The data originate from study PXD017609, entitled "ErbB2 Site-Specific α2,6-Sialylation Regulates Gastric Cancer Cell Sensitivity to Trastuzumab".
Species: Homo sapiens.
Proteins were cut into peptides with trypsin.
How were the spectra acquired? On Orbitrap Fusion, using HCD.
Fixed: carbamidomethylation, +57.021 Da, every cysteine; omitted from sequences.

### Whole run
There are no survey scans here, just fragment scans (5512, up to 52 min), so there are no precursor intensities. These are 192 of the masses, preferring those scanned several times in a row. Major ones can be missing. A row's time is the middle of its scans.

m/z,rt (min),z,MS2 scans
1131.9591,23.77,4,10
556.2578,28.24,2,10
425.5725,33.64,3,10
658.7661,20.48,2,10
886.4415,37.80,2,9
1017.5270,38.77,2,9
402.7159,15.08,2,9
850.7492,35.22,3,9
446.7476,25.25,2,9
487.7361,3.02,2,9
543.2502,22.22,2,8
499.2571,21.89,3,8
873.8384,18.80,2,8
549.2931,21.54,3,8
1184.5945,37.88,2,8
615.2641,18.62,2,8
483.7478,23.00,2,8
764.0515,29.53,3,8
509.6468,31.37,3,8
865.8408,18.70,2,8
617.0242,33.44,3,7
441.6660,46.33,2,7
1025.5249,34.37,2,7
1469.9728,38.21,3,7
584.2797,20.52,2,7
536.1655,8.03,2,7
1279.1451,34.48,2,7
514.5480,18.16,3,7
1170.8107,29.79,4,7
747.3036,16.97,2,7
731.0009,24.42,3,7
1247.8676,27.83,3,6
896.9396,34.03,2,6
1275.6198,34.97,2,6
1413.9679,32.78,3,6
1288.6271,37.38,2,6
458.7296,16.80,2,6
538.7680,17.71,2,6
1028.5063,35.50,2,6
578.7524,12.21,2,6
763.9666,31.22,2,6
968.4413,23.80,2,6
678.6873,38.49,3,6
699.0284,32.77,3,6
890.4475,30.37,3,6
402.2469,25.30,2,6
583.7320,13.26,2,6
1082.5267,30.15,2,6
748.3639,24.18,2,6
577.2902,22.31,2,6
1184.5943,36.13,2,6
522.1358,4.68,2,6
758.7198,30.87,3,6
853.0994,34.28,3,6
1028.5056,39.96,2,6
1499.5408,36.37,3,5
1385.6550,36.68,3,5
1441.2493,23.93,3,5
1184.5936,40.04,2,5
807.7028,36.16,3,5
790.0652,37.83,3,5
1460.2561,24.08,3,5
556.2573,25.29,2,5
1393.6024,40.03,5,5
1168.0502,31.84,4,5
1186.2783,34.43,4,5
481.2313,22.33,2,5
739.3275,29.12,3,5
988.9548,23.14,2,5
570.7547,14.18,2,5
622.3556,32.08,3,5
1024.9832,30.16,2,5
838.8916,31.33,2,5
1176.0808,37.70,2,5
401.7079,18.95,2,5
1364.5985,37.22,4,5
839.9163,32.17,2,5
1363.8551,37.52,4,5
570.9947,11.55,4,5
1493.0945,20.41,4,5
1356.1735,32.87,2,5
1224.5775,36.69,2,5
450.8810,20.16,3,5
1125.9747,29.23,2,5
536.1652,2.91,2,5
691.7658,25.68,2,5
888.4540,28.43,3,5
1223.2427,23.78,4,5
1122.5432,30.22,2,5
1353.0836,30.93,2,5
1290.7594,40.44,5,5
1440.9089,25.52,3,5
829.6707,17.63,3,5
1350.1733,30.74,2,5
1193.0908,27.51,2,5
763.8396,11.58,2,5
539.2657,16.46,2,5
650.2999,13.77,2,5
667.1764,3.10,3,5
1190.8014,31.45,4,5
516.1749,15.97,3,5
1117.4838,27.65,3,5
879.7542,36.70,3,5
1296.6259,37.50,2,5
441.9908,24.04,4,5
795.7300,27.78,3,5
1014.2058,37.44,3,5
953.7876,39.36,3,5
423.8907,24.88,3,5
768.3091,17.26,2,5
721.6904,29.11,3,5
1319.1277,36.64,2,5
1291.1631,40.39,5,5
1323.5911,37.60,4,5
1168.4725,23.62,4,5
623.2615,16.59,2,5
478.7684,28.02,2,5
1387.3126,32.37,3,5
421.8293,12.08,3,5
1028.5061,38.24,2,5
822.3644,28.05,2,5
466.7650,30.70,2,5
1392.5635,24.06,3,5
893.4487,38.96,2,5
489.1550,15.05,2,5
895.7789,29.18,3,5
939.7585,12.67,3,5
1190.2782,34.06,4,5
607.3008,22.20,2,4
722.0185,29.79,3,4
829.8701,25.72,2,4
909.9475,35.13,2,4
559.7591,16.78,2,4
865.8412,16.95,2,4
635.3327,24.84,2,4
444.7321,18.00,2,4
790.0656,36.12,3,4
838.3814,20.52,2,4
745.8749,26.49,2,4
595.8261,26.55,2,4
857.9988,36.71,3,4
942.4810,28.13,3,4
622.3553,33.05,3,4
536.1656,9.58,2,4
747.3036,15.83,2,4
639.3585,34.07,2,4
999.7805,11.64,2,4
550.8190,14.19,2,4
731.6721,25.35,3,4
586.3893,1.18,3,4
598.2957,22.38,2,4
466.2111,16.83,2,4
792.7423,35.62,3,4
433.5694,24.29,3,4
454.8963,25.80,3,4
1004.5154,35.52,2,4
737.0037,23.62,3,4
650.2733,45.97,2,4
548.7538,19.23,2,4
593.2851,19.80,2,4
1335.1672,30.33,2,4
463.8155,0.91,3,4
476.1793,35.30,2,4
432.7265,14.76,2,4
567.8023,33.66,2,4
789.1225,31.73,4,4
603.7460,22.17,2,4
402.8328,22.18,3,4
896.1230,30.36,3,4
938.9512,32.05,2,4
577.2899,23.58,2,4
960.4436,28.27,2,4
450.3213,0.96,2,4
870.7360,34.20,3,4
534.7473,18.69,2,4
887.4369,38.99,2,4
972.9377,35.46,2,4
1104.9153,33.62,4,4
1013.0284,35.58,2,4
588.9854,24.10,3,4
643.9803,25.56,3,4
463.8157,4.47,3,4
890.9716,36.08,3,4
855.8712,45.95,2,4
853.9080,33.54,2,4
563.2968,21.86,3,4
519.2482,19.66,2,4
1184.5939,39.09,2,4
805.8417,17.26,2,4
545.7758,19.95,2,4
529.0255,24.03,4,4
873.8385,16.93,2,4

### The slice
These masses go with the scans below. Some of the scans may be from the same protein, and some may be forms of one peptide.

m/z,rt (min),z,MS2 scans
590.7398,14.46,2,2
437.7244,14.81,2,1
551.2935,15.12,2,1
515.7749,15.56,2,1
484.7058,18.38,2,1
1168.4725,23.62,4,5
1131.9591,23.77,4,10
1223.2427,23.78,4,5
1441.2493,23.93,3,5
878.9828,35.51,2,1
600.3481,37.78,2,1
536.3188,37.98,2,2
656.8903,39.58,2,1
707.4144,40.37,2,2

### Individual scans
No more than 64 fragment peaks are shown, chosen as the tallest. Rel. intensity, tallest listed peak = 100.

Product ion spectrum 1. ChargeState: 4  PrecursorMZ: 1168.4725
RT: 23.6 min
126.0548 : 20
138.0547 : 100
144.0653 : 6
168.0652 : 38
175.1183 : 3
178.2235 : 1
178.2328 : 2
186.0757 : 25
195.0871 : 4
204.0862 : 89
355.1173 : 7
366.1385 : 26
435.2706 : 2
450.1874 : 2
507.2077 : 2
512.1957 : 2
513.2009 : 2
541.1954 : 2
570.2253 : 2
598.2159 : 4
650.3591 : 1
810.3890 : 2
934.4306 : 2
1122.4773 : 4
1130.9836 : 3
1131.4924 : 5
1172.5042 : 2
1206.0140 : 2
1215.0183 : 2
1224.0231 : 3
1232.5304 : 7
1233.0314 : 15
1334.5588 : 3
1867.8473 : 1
Fragment annotation: y1 +R (175.1183), y3 +FL (435.2706), y5 +SQ (650.3591), y6 +C (810.3890), b2 +GH (195.0871), b3 +C (355.1173), b4 +W (541.1954), b5 +G (598.2159), a4 (513.2009), a5 (570.2253), ox HexNAc fragment (138.0547), ox HexNAc fragment (144.0653), ox HexNAc-2H2O (168.0652), ox HexNAc-H2O (186.0757), ox HexNAc (204.0862), ox HexHexNAc (366.1385), ox HexHexNAcFuc (512.1957), Y0++ (1130.9836), Y1++ (1232.5304), Y0++ 13C (1131.4924), Y1++ 13C (1233.0314)
Candidate peptides:
- GHCWGPGPTQCVNCSQFLR with an N-glycan of about 2409 Da, composition not settled, taking the precursor as the M+1 isotope peak (prob. 0.90)
Source protein: Receptor tyrosine-protein kinase erbB-2 (ERBB2, P04626)

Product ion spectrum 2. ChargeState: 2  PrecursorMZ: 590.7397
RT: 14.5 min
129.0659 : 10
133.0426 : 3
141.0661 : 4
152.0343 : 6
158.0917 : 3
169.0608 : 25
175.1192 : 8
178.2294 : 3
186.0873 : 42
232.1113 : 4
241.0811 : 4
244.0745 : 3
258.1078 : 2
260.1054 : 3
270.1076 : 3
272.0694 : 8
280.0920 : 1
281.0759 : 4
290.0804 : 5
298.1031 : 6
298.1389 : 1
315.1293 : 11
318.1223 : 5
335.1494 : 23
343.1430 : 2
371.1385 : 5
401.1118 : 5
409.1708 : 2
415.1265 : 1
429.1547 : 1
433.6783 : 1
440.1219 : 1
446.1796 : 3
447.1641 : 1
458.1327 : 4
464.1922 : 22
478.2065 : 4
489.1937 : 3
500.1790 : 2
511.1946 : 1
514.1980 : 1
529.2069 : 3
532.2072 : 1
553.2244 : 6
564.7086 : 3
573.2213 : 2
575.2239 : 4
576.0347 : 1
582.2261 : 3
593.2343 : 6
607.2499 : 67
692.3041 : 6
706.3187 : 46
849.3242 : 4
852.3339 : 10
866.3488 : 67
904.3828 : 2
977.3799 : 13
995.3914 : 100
Fragment annotation: y1 +R (175.1192), y2 +C (335.1494), y3 +E (464.1922), y4 +E[+14.0157] (607.2499), y5 +V (706.3187), y6 +C (866.3488), y6++ (433.6783), y7 +E (995.3914), b2 +GQ (186.0873), b3 +E (315.1293), y2-NH3 (318.1223), y3-H2O (446.1796), y3-NH3 (447.1641), y6-NH3 (849.3242), y7-H2O (977.3799), y7-H2O++ (489.1937), y8-H2O++ (553.2244), b2-NH3 (169.0608), b3-NH3 (298.1031), b4-NH3 (458.1327), a2 (158.0917), parent-NH3++ (582.2261), int CV-CO (232.1113), int QE (258.1078), int CV (260.1054), int EC-H2O (272.0694), int EC (290.0804), int ECVE[+14.0157] (532.2072), immonium C(cam) (133.0426)
Candidate peptides:
- GQECVE[+14.0157]ECR (prob. 0.85)
Source protein: Receptor tyrosine-protein kinase erbB-2 (ERBB2, P04626)

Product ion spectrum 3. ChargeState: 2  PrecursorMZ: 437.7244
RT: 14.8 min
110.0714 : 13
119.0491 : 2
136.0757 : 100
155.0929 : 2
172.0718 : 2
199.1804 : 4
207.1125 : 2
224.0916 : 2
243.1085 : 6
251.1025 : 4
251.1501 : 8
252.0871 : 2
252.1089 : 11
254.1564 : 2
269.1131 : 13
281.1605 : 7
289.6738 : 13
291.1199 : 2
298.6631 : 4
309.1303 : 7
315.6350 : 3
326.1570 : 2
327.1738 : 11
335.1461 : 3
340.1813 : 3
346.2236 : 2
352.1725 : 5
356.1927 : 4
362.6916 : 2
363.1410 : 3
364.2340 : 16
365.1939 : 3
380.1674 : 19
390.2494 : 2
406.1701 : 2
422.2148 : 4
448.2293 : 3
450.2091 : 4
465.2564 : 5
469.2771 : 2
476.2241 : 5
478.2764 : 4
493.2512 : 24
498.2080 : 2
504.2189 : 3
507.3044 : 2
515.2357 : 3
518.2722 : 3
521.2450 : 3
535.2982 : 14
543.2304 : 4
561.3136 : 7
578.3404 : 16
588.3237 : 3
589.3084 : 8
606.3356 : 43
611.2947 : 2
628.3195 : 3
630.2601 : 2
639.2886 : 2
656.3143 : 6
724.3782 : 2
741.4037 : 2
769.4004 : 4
Fragment annotation: y2 +YS (269.1131), b3 +ILH (364.2340), b4 +N (478.2764), b5 +G (535.2982), b6 +A (606.3356), b7 +Y (769.4004), y2-H2O (251.1025), y6-H2O (630.2601), y6-H2O++ (315.6350), b3-H2O (346.2236), b5-NH3 (518.2722), b6-H2O (588.3237), b6-NH3 (589.3084), a2 (199.1804), a5 (507.3044), a6 (578.3404), a7 (741.4037), int NG (172.0718), int NGA (243.1085), int LH (251.1501), int HN (252.1089), int HNG (309.1303), int LHN (365.1939), int HNGA (380.1674), int NGAY (406.1701), int LHNG (422.2148), immonium H (110.0714), immonium Y (136.0757)
Candidate peptides:
- ILHNGAYS (prob. 0.95)
Source protein: Receptor tyrosine-protein kinase erbB-2 (ERBB2, P04626)

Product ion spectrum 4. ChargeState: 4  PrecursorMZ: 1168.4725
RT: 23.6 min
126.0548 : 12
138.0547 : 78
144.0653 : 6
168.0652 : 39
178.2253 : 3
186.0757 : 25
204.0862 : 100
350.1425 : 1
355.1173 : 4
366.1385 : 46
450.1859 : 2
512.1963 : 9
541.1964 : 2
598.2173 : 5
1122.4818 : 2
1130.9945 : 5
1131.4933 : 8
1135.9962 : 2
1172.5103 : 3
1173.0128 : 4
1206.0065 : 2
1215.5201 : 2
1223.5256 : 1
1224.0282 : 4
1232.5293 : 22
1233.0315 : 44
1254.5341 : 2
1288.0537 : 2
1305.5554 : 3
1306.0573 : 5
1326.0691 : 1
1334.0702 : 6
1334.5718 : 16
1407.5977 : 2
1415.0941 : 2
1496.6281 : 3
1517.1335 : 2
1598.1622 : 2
Fragment annotation: nothing assigned
Candidate peptides: no reliable match

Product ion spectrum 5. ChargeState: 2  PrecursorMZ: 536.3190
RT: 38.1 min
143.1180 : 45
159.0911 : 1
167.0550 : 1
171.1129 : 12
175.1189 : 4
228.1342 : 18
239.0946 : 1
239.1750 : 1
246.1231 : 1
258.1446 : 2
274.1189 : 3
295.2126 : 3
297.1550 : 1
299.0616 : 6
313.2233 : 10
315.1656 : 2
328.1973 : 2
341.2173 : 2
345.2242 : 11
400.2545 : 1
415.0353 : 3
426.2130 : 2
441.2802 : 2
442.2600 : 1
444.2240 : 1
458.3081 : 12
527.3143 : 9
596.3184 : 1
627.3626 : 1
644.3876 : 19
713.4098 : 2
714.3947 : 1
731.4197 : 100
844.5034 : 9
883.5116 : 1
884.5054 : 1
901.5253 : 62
Fragment annotation: y1 +R (175.1189), y3 +GL (345.2242), y4 +L (458.3081), y5 +W (644.3876), y6 +S (731.4197), y7 +I (844.5034), y8 +G (901.5253), b2 +GL (171.1129), b3 +G (228.1342), b4 +I (341.2173), y3-NH3 (328.1973), y4-NH3 (441.2802), y5-NH3 (627.3626), y6-H2O (713.4098), y6-NH3 (714.3947), y8-H2O (883.5116), y8-NH3 (884.5054), y8-H2O++ (442.2600), b6-H2O (596.3184), a2 (143.1180), a4 (313.2233), parent-H2O++ (527.3143), int SW-CO (246.1231), int GIS (258.1446), int SW (274.1189), int GISW (444.2240), immonium W (159.0911)
Candidate peptides:
- GLGISWLGLR (prob. 0.99)
Source protein: Receptor tyrosine-protein kinase erbB-2 (ERBB2, P04626)

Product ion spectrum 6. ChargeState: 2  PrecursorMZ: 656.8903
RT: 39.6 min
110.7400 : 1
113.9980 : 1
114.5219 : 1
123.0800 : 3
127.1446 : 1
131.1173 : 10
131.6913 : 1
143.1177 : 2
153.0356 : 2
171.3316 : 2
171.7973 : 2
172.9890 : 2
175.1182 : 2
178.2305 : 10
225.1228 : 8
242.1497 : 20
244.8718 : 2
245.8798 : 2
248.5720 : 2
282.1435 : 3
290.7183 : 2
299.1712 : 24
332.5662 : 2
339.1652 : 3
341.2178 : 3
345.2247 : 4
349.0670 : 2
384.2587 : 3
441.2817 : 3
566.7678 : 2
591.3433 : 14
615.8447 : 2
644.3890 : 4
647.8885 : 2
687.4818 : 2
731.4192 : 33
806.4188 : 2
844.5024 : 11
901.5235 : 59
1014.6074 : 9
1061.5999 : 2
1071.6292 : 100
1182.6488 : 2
Against scan 5, the neutral mass is about 241.14 Da heavier. Recurring here: scan 5's y1, y3, y5, y6, y7 and y8.
Fragment annotation: y1 +R (175.1182), y3 +GL (345.2247), y5 +WL (644.3890), y6 +S (731.4192), y7 +I (844.5024), y8 +G (901.5235), y9 +L (1014.6074), y10 +G (1071.6292), b2 +LQ (242.1497), b3 +G (299.1712), y4-NH3 (441.2817), y11-H2O++ (591.3433), b2-NH3 (225.1228), b3-NH3 (282.1435), parent-H2O++ (647.8885), int GLGI (341.2178)
Candidate peptides:
- LQGLGISWLGLR (prob. 0.99)
Source protein: Receptor tyrosine-protein kinase erbB-2 (ERBB2, P04626)

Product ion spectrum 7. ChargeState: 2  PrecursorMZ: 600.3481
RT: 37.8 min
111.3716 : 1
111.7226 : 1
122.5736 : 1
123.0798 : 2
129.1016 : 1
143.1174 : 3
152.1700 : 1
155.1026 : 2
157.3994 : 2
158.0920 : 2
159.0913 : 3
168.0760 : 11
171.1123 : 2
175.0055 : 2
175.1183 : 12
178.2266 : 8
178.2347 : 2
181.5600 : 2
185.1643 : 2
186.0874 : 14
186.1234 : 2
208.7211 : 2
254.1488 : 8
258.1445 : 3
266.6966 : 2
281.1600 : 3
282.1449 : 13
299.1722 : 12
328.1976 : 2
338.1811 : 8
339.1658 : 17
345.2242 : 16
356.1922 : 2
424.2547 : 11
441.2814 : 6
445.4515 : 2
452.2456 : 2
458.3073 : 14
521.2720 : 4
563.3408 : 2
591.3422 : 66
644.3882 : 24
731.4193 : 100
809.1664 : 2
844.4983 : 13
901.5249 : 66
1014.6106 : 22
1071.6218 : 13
Against scan 6, the neutral mass is about 113.08 Da lighter. Shared peaks include scan 6's y1, y3, y5, y6, y7, y8, y9 and y10. Shifted by that mass: that scan's b3 to 186.0874 (b2 here).
Fragment annotation: y1 +R (175.1183), y3 +GL (345.2242), y4 +L (458.3073), y5 +W (644.3882), y6 +S (731.4193), y7 +I (844.4983), y8 +G (901.5249), y9 +L (1014.6106), y10 +G (1071.6218), b2 +QG (186.0874), b3 +L (299.1722), b4 +G (356.1922), y3-NH3 (328.1976), y4-NH3 (441.2814), b2-H2O (168.0760), b3-H2O (281.1600), b3-NH3 (282.1449), b4-H2O (338.1811), b4-NH3 (339.1658), b5-NH3 (452.2456), a2 (158.0920), parent-H2O++ (591.3422), int GL-CO (143.1174), int GL (171.1123), int GIS (258.1445), immonium W (159.0913)
Candidate peptides:
- QGLGISWLGLR (prob. 0.99)
Source protein: Receptor tyrosine-protein kinase erbB-2 (ERBB2, P04626)

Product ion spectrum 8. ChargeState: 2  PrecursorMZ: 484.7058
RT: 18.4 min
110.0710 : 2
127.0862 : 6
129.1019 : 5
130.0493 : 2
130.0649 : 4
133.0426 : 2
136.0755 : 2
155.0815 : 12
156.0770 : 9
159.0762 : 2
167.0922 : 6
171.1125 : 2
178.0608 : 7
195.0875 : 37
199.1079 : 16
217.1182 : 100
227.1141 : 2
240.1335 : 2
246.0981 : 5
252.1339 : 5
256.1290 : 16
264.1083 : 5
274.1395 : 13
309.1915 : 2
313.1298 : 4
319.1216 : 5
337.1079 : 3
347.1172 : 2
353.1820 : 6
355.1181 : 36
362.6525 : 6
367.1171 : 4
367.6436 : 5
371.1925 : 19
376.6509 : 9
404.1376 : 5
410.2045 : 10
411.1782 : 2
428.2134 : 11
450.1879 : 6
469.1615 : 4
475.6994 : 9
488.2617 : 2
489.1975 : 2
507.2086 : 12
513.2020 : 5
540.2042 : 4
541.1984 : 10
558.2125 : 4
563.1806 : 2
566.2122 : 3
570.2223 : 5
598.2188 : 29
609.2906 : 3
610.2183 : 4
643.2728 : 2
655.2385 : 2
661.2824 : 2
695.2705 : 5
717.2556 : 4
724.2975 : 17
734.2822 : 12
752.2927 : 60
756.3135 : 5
Fragment annotation: y2 +PT (217.1182), y3 +G (274.1395), y4 +P (371.1925), y5 +G (428.2134), b2 +GH (195.0875), b3 +C (355.1181), b4 +W (541.1984), b5 +G (598.2188), b6 +P (695.2705), b7 +G (752.2927), b7++ (376.6509), y2-H2O (199.1079), y3-H2O (256.1290), y4-H2O (353.1820), y5-H2O (410.2045), y7-H2O (756.3135), b3-H2O (337.1079), b7-H2O (734.2822), b7-H2O++ (367.6436), a2 (167.0922), a4 (513.2020), a5 (570.2223), a7 (724.2975), parent-H2O++ (475.6994), int GP-CO (127.0862), int GP (155.0815), int PGP (252.1339), int CW-CO (319.1216), int CW (347.1172), int CWG (404.1376), immonium H (110.0710), immonium C(cam) (133.0426)
Candidate peptides:
- GHCWGPGPT (prob. 0.99)
Source protein: Receptor tyrosine-protein kinase erbB-2 (ERBB2, P04626)

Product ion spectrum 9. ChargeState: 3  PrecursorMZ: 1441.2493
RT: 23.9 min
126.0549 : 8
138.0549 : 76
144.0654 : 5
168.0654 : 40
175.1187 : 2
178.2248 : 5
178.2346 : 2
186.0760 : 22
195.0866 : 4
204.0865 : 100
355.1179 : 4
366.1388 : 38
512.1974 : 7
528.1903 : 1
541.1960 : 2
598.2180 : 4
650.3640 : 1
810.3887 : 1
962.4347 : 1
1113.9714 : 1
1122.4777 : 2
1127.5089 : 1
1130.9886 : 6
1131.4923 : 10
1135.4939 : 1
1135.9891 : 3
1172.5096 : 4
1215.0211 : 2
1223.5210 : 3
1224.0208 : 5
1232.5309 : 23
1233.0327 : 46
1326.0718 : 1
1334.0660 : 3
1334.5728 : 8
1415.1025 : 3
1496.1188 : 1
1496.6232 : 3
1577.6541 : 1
Fragment annotation: y1 +R (175.1187), y5 (650.3640), y6 +C (810.3887), b2 +GH (195.0866), b3 +C (355.1179), b4 +W (541.1960), b5 +G (598.2180), ox HexNAc fragment (138.0549), ox HexNAc fragment (144.0654), ox HexNAc-2H2O (168.0654), ox HexNAc-H2O (186.0760), ox HexNAc (204.0865), ox HexHexNAc (366.1388), ox HexHexNAcFuc (512.1974), ox Hex2HexNAc (528.1903), Y0++ (1130.9886), Y1++ (1232.5309), Y2++ (1334.0660), Y3++ (1415.1025), Y4++ (1496.1188), Y0++ 13C (1131.4923), Y1++ 13C (1233.0327), Y2++ 13C (1334.5728), Y4++ 13C (1496.6232)
Candidate peptides:
- GHCWGPGPTQCVNCSQFLR carrying about 2061 Da of N-glycan of unsettled composition (prob. 0.90)
Source protein: Receptor tyrosine-protein kinase erbB-2 (ERBB2, P04626)

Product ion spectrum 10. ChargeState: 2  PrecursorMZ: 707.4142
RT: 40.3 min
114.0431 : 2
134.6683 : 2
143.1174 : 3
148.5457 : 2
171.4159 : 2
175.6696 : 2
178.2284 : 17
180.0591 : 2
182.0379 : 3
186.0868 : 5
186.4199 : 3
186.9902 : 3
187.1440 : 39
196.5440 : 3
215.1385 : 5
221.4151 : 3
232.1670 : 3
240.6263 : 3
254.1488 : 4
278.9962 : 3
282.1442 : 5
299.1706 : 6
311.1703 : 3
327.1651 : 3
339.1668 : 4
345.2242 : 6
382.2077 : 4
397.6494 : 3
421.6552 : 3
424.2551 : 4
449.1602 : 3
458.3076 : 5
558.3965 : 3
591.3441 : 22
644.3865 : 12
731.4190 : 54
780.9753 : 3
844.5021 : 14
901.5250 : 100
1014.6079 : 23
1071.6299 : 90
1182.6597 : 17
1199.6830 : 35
Compared with scan 6, the neutral mass is about 101.05 Da heavier. Shared peaks include that scan's y3, y5, y6, y7, y8, y9 and y10.
Fragment annotation: y3 +GLR (345.2242), y4 +L (458.3076), y5 +W (644.3865), y6 +S (731.4190), y7 +I (844.5021), y8 +G (901.5250), y9 +L (1014.6079), y10 +G (1071.6299), y11 +Q (1199.6830), b2 +TL (215.1385), y11-NH3 (1182.6597), y11-H2O++ (591.3441), b4-H2O (382.2077), a2 (187.1440), int QG (186.0868), int LQG (299.1706)
Candidate peptides:
- TLQGLGISWLGLR (prob. 0.99)
Source protein: Receptor tyrosine-protein kinase erbB-2 (ERBB2, P04626)

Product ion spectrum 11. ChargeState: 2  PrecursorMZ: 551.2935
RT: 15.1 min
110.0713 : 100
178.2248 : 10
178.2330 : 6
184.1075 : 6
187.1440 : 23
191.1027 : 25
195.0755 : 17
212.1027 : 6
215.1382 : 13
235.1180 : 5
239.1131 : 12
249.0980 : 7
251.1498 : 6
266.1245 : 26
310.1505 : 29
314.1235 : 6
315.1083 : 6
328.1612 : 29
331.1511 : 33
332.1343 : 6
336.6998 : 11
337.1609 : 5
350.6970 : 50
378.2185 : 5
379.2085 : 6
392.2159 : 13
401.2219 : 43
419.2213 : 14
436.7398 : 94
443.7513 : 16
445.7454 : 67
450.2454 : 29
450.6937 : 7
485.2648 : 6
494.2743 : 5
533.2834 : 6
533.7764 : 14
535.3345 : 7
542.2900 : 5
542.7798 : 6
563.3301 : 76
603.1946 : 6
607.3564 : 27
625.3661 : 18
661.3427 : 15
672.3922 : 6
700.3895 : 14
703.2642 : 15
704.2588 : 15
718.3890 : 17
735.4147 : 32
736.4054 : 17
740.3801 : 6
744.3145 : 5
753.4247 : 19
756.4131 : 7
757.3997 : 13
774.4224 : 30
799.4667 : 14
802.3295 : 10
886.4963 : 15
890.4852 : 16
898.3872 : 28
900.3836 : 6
Fragment annotation: y2 +TA (191.1027), y3 +H (328.1612), y6 +ALL (625.3661), y7 +Q (753.4247), y8 +H (890.4852), y8++ (445.7454), y9++ +P (494.2743), b2 +NP (212.1027), b6 (661.3427), b7 +L (774.4224), y3-H2O (310.1505), y6-H2O (607.3564), y7-H2O (735.4147), y7-NH3 (736.4054), y8-H2O++ (436.7398), y9-H2O++ (485.2648), b2-NH3 (195.0755), b3-H2O (331.1511), b3-NH3 (332.1343), b7-H2O (756.4131), b7-NH3 (757.3997), a2 (184.1075), parent-H2O++ (542.2900), parent-NH3++ (542.7798), int PH (235.1180), int HT (239.1131), int LH (251.1498), int HQ (266.1245), int HQA (337.1609), int HQAL (450.2454), immonium H (110.0713)
Candidate peptides:
- NPHQALLHTA (prob. 0.99)
Source protein: Receptor tyrosine-protein kinase erbB-2 (ERBB2, P04626)

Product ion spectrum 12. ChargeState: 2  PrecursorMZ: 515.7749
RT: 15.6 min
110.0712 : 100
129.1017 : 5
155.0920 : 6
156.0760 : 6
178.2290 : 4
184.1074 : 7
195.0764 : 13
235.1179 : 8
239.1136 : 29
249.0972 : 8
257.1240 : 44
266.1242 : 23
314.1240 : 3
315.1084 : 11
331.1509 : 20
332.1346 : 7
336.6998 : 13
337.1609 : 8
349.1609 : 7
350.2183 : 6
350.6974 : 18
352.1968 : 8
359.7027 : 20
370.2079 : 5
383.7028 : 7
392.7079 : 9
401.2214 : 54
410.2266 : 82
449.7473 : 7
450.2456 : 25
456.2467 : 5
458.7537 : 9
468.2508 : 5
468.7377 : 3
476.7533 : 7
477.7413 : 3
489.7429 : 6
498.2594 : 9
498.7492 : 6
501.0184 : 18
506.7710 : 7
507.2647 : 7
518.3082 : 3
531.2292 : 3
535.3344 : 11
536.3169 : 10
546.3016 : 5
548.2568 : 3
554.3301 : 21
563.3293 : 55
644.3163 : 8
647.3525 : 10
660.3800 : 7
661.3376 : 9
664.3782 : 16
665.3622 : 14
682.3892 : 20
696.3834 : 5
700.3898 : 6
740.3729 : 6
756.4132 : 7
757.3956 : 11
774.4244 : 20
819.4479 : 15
Compared with scan 11, the neutral mass is about 71.04 Da lighter. Shared peaks include scan 11's b6 and b7. Moved by the same mass, divided by the ion's charge: scan 11's y3 to 257.1240 (y2 here), y6 to 554.3301 (y5 here), y7 to 682.3892 (y6 here), y8 to 819.4479 (y7 here), y8++ to 410.2266 (y7++ here).
Fragment annotation: y2 +HT (257.1240), y3 +L (370.2079), y5 +AL (554.3301), y6 +Q (682.3892), y7 +H (819.4479), y7++ (410.2266), y8++ +P (458.7537), b3 +NPH (349.1609), b4++ +Q (239.1136), b5 +A (548.2568), b6 +L (661.3376), b7 +L (774.4244), b8++ +H (456.2467), y3-H2O (352.1968), y5-H2O (536.3169), y6-H2O (664.3782), y6-NH3 (665.3622), y7-H2O++ (401.2214), y8-H2O++ (449.7473), b2-NH3 (195.0764), b3-H2O (331.1509), b3-NH3 (332.1346), b5-NH3 (531.2292), b6-NH3 (644.3163), b7-H2O (756.4132), b7-NH3 (757.3956), a2 (184.1074), parent-H2O++ (506.7710), parent-NH3++ (507.2647), int PH (235.1179), int HQ (266.1242), int HQA (337.1609), int HQAL (450.2456), int PHQALL (660.3800), immonium H (110.0712)
Candidate peptides:
- NPHQALLHT (prob. 0.99)
Source protein: Receptor tyrosine-protein kinase erbB-2 (ERBB2, P04626)

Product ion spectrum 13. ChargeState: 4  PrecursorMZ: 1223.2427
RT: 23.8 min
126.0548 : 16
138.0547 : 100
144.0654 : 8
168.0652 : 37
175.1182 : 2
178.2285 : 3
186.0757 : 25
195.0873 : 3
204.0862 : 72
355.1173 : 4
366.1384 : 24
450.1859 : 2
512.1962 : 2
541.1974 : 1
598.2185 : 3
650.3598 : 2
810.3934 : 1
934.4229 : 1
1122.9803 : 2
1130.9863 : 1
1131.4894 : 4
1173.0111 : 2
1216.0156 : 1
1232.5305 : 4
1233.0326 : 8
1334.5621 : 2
Fragment annotation: y1 +R (175.1182), y5 (650.3598), y6 +C (810.3934), b2 +GH (195.0873), b3 +C (355.1173), b4 +W (541.1974), b5 +G (598.2185), ox HexNAc fragment (138.0547), ox HexNAc fragment (144.0654), ox HexNAc-2H2O (168.0652), ox HexNAc-H2O (186.0757), ox HexNAc (204.0862), ox HexHexNAc (366.1384), ox HexHexNAcFuc (512.1962), Y0++ (1130.9863), Y1++ (1232.5305), Y1++ 13C (1233.0326)
Candidate peptides:
- GHCWGPGPTQCVNCSQFLR with an N-glycan of about 2629 Da, composition not settled (prob. 0.90)
Source protein: Receptor tyrosine-protein kinase erbB-2 (ERBB2, P04626)

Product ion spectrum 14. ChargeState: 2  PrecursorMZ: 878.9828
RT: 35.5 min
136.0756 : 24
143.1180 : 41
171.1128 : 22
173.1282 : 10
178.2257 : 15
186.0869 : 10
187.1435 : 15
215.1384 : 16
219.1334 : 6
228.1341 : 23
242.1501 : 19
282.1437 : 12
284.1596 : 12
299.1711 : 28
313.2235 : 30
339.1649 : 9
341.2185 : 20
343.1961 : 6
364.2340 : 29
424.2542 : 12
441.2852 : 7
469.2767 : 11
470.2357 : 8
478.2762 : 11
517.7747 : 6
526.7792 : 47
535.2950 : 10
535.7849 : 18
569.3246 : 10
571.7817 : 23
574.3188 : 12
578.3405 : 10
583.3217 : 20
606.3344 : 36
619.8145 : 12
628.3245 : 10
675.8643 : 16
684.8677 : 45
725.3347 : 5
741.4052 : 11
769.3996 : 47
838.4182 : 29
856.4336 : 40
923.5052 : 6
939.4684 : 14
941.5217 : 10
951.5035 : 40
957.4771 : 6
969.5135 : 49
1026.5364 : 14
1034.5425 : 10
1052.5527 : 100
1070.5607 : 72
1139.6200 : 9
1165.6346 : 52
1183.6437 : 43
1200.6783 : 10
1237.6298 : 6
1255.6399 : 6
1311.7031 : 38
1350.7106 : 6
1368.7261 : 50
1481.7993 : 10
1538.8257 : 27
Against scan 3, this peptide measures about 882.52 Da heavier. The peaks in common include that scan's b3, b4, b5, b6 and b7.
Fragment annotation: y2 +IS (219.1334), y6 (574.3188), b3 +ILH (364.2340), b4 +N (478.2762), b5 +G (535.2950), b6 +A (606.3344), b7 +Y (769.3996), b8 +S (856.4336), b9 +L (969.5135), b10 +T (1070.5607), b10++ (535.7849), b11 +L (1183.6437), b12 +Q (1311.7031), b13 +G (1368.7261), b13++ (684.8677), b14 +L (1481.7993), b14++ (741.4052), b15 +G (1538.8257), b8-H2O (838.4182), b9-H2O (951.5035), b10-H2O (1052.5527), b10-H2O++ (526.7792), b11-H2O (1165.6346), b11-H2O++ (583.3217), b13-H2O (1350.7106), b13-H2O++ (675.8643), a6 (578.3405), a9 (941.5217), int GL-CO (143.1180), int GL (171.1128), int QG (186.0869), int LT-CO (187.1435), int LT (215.1384), int GLG (228.1341), int LQ (242.1501), int LQG (299.1711), int GLGI (341.2185), int TLQ (343.1961), immonium Y (136.0756)
Candidate peptides:
- ILHNGAYSLTLQGLGIS (prob. 0.99)
Source protein: Receptor tyrosine-protein kinase erbB-2 (ERBB2, P04626)

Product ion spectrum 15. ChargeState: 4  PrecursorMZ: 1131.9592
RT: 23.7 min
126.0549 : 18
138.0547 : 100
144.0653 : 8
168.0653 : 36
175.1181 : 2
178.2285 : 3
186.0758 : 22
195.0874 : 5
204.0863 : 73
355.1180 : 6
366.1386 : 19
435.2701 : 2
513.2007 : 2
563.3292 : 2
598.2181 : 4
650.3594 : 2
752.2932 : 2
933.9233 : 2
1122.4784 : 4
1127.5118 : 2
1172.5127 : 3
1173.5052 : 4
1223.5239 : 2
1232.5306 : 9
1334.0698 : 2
Fragment annotation: y1 +R (175.1181), y3 +FL (435.2701), y4 +Q (563.3292), y5 +S (650.3594), b2 +GH (195.0874), b3 +C (355.1180), b5 +WG (598.2181), b7 +PG (752.2932), ox HexNAc fragment (138.0547), ox HexNAc fragment (144.0653), ox HexNAc-2H2O (168.0653), ox HexNAc-H2O (186.0758), ox HexNAc (204.0863), ox HexHexNAc (366.1386), Y1++ (1232.5306), Y2++ (1334.0698)
Candidate peptides:
- GHCWGPGPTQCVNCSQFLR, glycosylated (about 2264 Da of glycan, composition uncertain) (prob. 0.90)
Source protein: Receptor tyrosine-protein kinase erbB-2 (ERBB2, P04626)

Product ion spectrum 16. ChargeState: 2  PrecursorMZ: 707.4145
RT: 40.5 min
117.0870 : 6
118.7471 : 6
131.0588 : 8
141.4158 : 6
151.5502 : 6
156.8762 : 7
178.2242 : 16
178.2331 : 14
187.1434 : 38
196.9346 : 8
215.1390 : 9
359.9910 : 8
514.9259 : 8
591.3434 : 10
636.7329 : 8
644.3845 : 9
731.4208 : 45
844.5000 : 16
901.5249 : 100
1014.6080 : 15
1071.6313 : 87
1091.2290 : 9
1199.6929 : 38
The same precursor as scan 10 and at about the same time. Recurring here: scan 10's b2, y5, y6, y7, y8, y9, y10 and y11.
Fragment annotation: y5 (644.3845), y6 +S (731.4208), y7 +I (844.5000), y8 +G (901.5249), y9 +L (1014.6080), y10 +G (1071.6313), y11 +Q (1199.6929), b2 +TL (215.1390), y11-H2O++ (591.3434), a2 (187.1434)
Candidate peptides:
- TLQGLGISWLGLR (prob. 0.99)
Source protein: Receptor tyrosine-protein kinase erbB-2 (ERBB2, P04626)

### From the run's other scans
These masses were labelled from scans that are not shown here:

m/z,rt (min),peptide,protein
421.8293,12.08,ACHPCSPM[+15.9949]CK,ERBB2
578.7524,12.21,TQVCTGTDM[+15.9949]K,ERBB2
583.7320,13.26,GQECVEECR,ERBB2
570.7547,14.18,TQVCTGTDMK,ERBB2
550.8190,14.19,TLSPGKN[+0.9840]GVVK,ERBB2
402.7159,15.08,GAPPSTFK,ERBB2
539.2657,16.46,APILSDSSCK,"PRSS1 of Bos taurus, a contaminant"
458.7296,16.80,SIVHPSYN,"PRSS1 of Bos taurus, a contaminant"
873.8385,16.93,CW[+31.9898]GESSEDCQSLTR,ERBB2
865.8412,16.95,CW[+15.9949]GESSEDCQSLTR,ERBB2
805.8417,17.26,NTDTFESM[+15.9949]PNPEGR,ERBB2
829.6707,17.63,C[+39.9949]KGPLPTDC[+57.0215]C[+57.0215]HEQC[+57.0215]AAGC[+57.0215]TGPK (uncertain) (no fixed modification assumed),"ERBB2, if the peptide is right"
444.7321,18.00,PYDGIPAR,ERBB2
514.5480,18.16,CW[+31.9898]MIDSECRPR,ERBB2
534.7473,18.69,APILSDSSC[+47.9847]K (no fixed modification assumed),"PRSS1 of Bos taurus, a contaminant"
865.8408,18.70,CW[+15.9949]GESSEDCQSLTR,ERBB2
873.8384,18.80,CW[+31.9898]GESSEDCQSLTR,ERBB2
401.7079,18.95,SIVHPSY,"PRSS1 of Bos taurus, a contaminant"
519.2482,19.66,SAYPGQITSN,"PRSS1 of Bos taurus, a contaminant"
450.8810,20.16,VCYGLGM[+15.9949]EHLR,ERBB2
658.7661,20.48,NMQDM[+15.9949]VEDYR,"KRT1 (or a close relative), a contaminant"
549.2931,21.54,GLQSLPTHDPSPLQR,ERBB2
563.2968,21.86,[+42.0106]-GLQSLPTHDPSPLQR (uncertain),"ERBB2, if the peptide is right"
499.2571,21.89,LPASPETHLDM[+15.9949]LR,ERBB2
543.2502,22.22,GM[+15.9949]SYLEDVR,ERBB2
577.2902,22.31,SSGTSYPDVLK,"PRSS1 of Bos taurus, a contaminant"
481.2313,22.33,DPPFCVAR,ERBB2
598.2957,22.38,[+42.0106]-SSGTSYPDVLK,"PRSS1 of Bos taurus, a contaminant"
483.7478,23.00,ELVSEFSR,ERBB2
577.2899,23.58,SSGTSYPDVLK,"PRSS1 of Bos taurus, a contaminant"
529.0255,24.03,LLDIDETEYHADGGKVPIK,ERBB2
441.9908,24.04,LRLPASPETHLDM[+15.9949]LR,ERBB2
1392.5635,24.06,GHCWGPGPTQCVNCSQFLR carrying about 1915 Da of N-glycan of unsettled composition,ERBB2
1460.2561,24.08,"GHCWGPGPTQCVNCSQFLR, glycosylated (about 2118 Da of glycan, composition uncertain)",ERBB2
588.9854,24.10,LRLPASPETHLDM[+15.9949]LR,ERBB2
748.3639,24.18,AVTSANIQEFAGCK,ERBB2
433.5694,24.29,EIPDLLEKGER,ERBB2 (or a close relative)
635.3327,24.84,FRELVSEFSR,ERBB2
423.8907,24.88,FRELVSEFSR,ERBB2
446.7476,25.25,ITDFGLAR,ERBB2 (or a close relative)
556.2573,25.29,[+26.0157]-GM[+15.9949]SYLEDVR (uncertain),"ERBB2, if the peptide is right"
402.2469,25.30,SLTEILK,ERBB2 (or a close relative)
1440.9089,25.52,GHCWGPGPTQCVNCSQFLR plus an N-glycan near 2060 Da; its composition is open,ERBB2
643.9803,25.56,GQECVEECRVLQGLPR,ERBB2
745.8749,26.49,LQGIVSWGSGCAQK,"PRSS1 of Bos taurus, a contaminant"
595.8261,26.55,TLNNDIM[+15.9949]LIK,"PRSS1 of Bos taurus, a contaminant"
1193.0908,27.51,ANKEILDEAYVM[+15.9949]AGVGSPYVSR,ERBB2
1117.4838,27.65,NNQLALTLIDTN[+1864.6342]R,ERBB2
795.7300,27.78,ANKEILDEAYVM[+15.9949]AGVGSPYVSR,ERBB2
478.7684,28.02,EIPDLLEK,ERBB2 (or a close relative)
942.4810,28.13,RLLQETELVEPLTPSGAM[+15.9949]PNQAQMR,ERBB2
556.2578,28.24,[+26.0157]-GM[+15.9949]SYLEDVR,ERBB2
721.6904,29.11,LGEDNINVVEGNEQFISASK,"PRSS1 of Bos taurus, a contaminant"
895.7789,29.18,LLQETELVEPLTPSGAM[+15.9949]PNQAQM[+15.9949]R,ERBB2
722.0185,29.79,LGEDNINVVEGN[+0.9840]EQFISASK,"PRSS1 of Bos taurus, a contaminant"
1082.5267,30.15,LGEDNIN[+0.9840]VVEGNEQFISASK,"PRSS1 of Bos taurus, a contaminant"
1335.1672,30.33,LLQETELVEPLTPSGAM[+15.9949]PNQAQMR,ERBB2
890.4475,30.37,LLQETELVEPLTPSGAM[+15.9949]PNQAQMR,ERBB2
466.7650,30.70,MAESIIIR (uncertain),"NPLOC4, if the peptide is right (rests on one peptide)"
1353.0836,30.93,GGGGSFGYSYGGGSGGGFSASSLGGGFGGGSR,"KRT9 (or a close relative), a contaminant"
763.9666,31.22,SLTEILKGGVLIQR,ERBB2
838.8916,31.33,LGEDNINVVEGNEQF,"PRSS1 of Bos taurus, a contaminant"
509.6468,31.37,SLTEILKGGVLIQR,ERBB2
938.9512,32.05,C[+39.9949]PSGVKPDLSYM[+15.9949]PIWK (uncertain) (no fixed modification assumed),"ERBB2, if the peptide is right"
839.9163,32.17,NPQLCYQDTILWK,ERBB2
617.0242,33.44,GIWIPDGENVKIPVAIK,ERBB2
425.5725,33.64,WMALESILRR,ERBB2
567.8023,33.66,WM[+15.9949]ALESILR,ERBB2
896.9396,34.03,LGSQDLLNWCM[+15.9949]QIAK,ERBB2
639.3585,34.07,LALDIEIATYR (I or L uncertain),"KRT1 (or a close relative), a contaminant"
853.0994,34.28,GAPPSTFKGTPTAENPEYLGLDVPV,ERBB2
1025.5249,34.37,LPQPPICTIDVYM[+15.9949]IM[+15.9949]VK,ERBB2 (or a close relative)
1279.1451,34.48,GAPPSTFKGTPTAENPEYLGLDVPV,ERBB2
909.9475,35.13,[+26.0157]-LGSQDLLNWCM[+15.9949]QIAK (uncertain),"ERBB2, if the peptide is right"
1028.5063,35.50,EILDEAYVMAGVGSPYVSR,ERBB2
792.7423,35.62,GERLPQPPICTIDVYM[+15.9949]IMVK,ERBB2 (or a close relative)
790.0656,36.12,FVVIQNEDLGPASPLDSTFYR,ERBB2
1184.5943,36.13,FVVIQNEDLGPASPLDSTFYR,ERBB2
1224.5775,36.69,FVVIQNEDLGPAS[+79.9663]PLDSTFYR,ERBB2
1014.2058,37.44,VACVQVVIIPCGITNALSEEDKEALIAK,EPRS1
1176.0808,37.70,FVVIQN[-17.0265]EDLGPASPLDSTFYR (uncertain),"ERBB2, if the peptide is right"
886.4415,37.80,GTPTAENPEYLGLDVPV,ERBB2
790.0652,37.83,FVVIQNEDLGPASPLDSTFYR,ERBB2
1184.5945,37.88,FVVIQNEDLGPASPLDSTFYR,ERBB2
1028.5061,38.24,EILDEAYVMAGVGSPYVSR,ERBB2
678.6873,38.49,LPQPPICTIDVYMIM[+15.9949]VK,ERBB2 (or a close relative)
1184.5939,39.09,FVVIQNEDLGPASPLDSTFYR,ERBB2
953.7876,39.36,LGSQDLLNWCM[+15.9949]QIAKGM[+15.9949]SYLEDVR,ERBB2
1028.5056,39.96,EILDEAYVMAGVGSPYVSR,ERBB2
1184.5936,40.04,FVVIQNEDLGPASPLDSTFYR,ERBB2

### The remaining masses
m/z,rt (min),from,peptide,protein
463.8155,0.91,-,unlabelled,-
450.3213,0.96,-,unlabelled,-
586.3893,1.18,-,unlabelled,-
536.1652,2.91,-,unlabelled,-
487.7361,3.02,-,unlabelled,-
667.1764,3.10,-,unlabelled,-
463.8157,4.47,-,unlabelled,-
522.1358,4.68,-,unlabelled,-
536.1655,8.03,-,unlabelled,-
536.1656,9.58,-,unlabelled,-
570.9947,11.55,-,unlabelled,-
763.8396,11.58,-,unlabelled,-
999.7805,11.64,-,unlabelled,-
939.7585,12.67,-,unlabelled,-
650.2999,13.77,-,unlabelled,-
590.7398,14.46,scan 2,GQECVE[+14.0157]ECR,ERBB2
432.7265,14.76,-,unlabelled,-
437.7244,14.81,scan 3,ILHNGAYS,ERBB2
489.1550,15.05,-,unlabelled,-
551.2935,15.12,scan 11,NPHQALLHTA,ERBB2
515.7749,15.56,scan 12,NPHQALLHT,ERBB2
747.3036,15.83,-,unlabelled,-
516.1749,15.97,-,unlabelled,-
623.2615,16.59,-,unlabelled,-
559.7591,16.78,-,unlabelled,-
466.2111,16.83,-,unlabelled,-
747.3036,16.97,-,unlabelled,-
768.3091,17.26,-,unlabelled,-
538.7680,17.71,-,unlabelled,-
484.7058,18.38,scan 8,GHCWGPGPT,ERBB2
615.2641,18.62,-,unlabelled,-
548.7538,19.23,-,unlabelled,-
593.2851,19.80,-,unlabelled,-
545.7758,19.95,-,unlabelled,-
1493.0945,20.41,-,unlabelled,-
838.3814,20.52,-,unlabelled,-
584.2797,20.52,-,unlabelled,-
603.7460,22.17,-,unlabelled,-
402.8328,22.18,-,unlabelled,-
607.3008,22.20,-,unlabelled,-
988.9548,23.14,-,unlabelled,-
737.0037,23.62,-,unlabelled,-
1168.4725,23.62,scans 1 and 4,"GHCWGPGPTQCVNCSQFLR carrying about 2409 Da of N-glycan of unsettled composition, taking the precursor as the M+1 isotope peak",ERBB2
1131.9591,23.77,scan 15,"GHCWGPGPTQCVNCSQFLR with an N-glycan of about 2264 Da, composition not settled",ERBB2
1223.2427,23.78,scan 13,GHCWGPGPTQCVNCSQFLR plus an N-glycan near 2629 Da; its composition is open,ERBB2
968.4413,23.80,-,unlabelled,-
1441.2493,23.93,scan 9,"GHCWGPGPTQCVNCSQFLR, glycosylated (about 2061 Da of glycan, composition uncertain)",ERBB2
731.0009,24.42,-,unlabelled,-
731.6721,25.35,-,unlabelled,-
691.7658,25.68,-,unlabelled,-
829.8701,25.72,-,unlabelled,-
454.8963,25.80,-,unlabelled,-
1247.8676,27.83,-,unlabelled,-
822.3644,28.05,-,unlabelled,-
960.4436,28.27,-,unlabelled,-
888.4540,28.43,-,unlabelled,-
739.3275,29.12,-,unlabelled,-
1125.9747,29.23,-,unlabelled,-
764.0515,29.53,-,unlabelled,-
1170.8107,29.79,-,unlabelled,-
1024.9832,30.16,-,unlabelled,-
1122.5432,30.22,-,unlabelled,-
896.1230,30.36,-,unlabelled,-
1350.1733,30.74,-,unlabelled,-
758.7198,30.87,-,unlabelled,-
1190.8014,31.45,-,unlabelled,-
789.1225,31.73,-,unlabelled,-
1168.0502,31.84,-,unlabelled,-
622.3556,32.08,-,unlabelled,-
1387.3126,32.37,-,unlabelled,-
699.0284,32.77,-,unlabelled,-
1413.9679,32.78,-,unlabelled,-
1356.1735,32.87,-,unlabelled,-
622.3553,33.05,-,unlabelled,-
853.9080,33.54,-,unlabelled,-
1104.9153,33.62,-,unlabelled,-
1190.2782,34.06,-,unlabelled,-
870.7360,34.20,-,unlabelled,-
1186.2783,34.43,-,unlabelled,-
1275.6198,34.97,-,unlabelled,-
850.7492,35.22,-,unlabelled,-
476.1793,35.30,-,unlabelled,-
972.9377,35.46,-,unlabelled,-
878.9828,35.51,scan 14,ILHNGAYSLTLQGLGIS,ERBB2
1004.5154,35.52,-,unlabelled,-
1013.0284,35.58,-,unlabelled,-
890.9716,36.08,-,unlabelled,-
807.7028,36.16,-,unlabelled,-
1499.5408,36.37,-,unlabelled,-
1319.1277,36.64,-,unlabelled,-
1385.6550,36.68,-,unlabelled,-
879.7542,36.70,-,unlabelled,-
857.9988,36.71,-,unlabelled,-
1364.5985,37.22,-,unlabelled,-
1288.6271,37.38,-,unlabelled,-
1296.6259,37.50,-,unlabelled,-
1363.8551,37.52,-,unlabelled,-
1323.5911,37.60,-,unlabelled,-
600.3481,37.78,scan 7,QGLGISWLGLR,ERBB2
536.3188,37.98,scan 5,GLGISWLGLR,ERBB2
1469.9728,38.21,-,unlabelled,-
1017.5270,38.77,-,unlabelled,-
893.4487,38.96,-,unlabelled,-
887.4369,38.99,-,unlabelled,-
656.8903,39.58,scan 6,LQGLGISWLGLR,ERBB2
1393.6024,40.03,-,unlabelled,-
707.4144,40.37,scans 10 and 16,TLQGLGISWLGLR,ERBB2
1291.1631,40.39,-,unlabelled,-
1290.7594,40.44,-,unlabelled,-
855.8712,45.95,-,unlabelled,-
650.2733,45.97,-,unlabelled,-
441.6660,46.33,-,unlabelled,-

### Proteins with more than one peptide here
- Scans 1, 2, 3, 5, 6, 7, 8, 9, 10, 11, 12, 13, 14, 15 and 16: 11 peptides of Receptor tyrosine-protein kinase erbB-2 (ERBB2, P04626). These scans cover residues 435-456, 488-497 and 518-545 of its 1255 residues.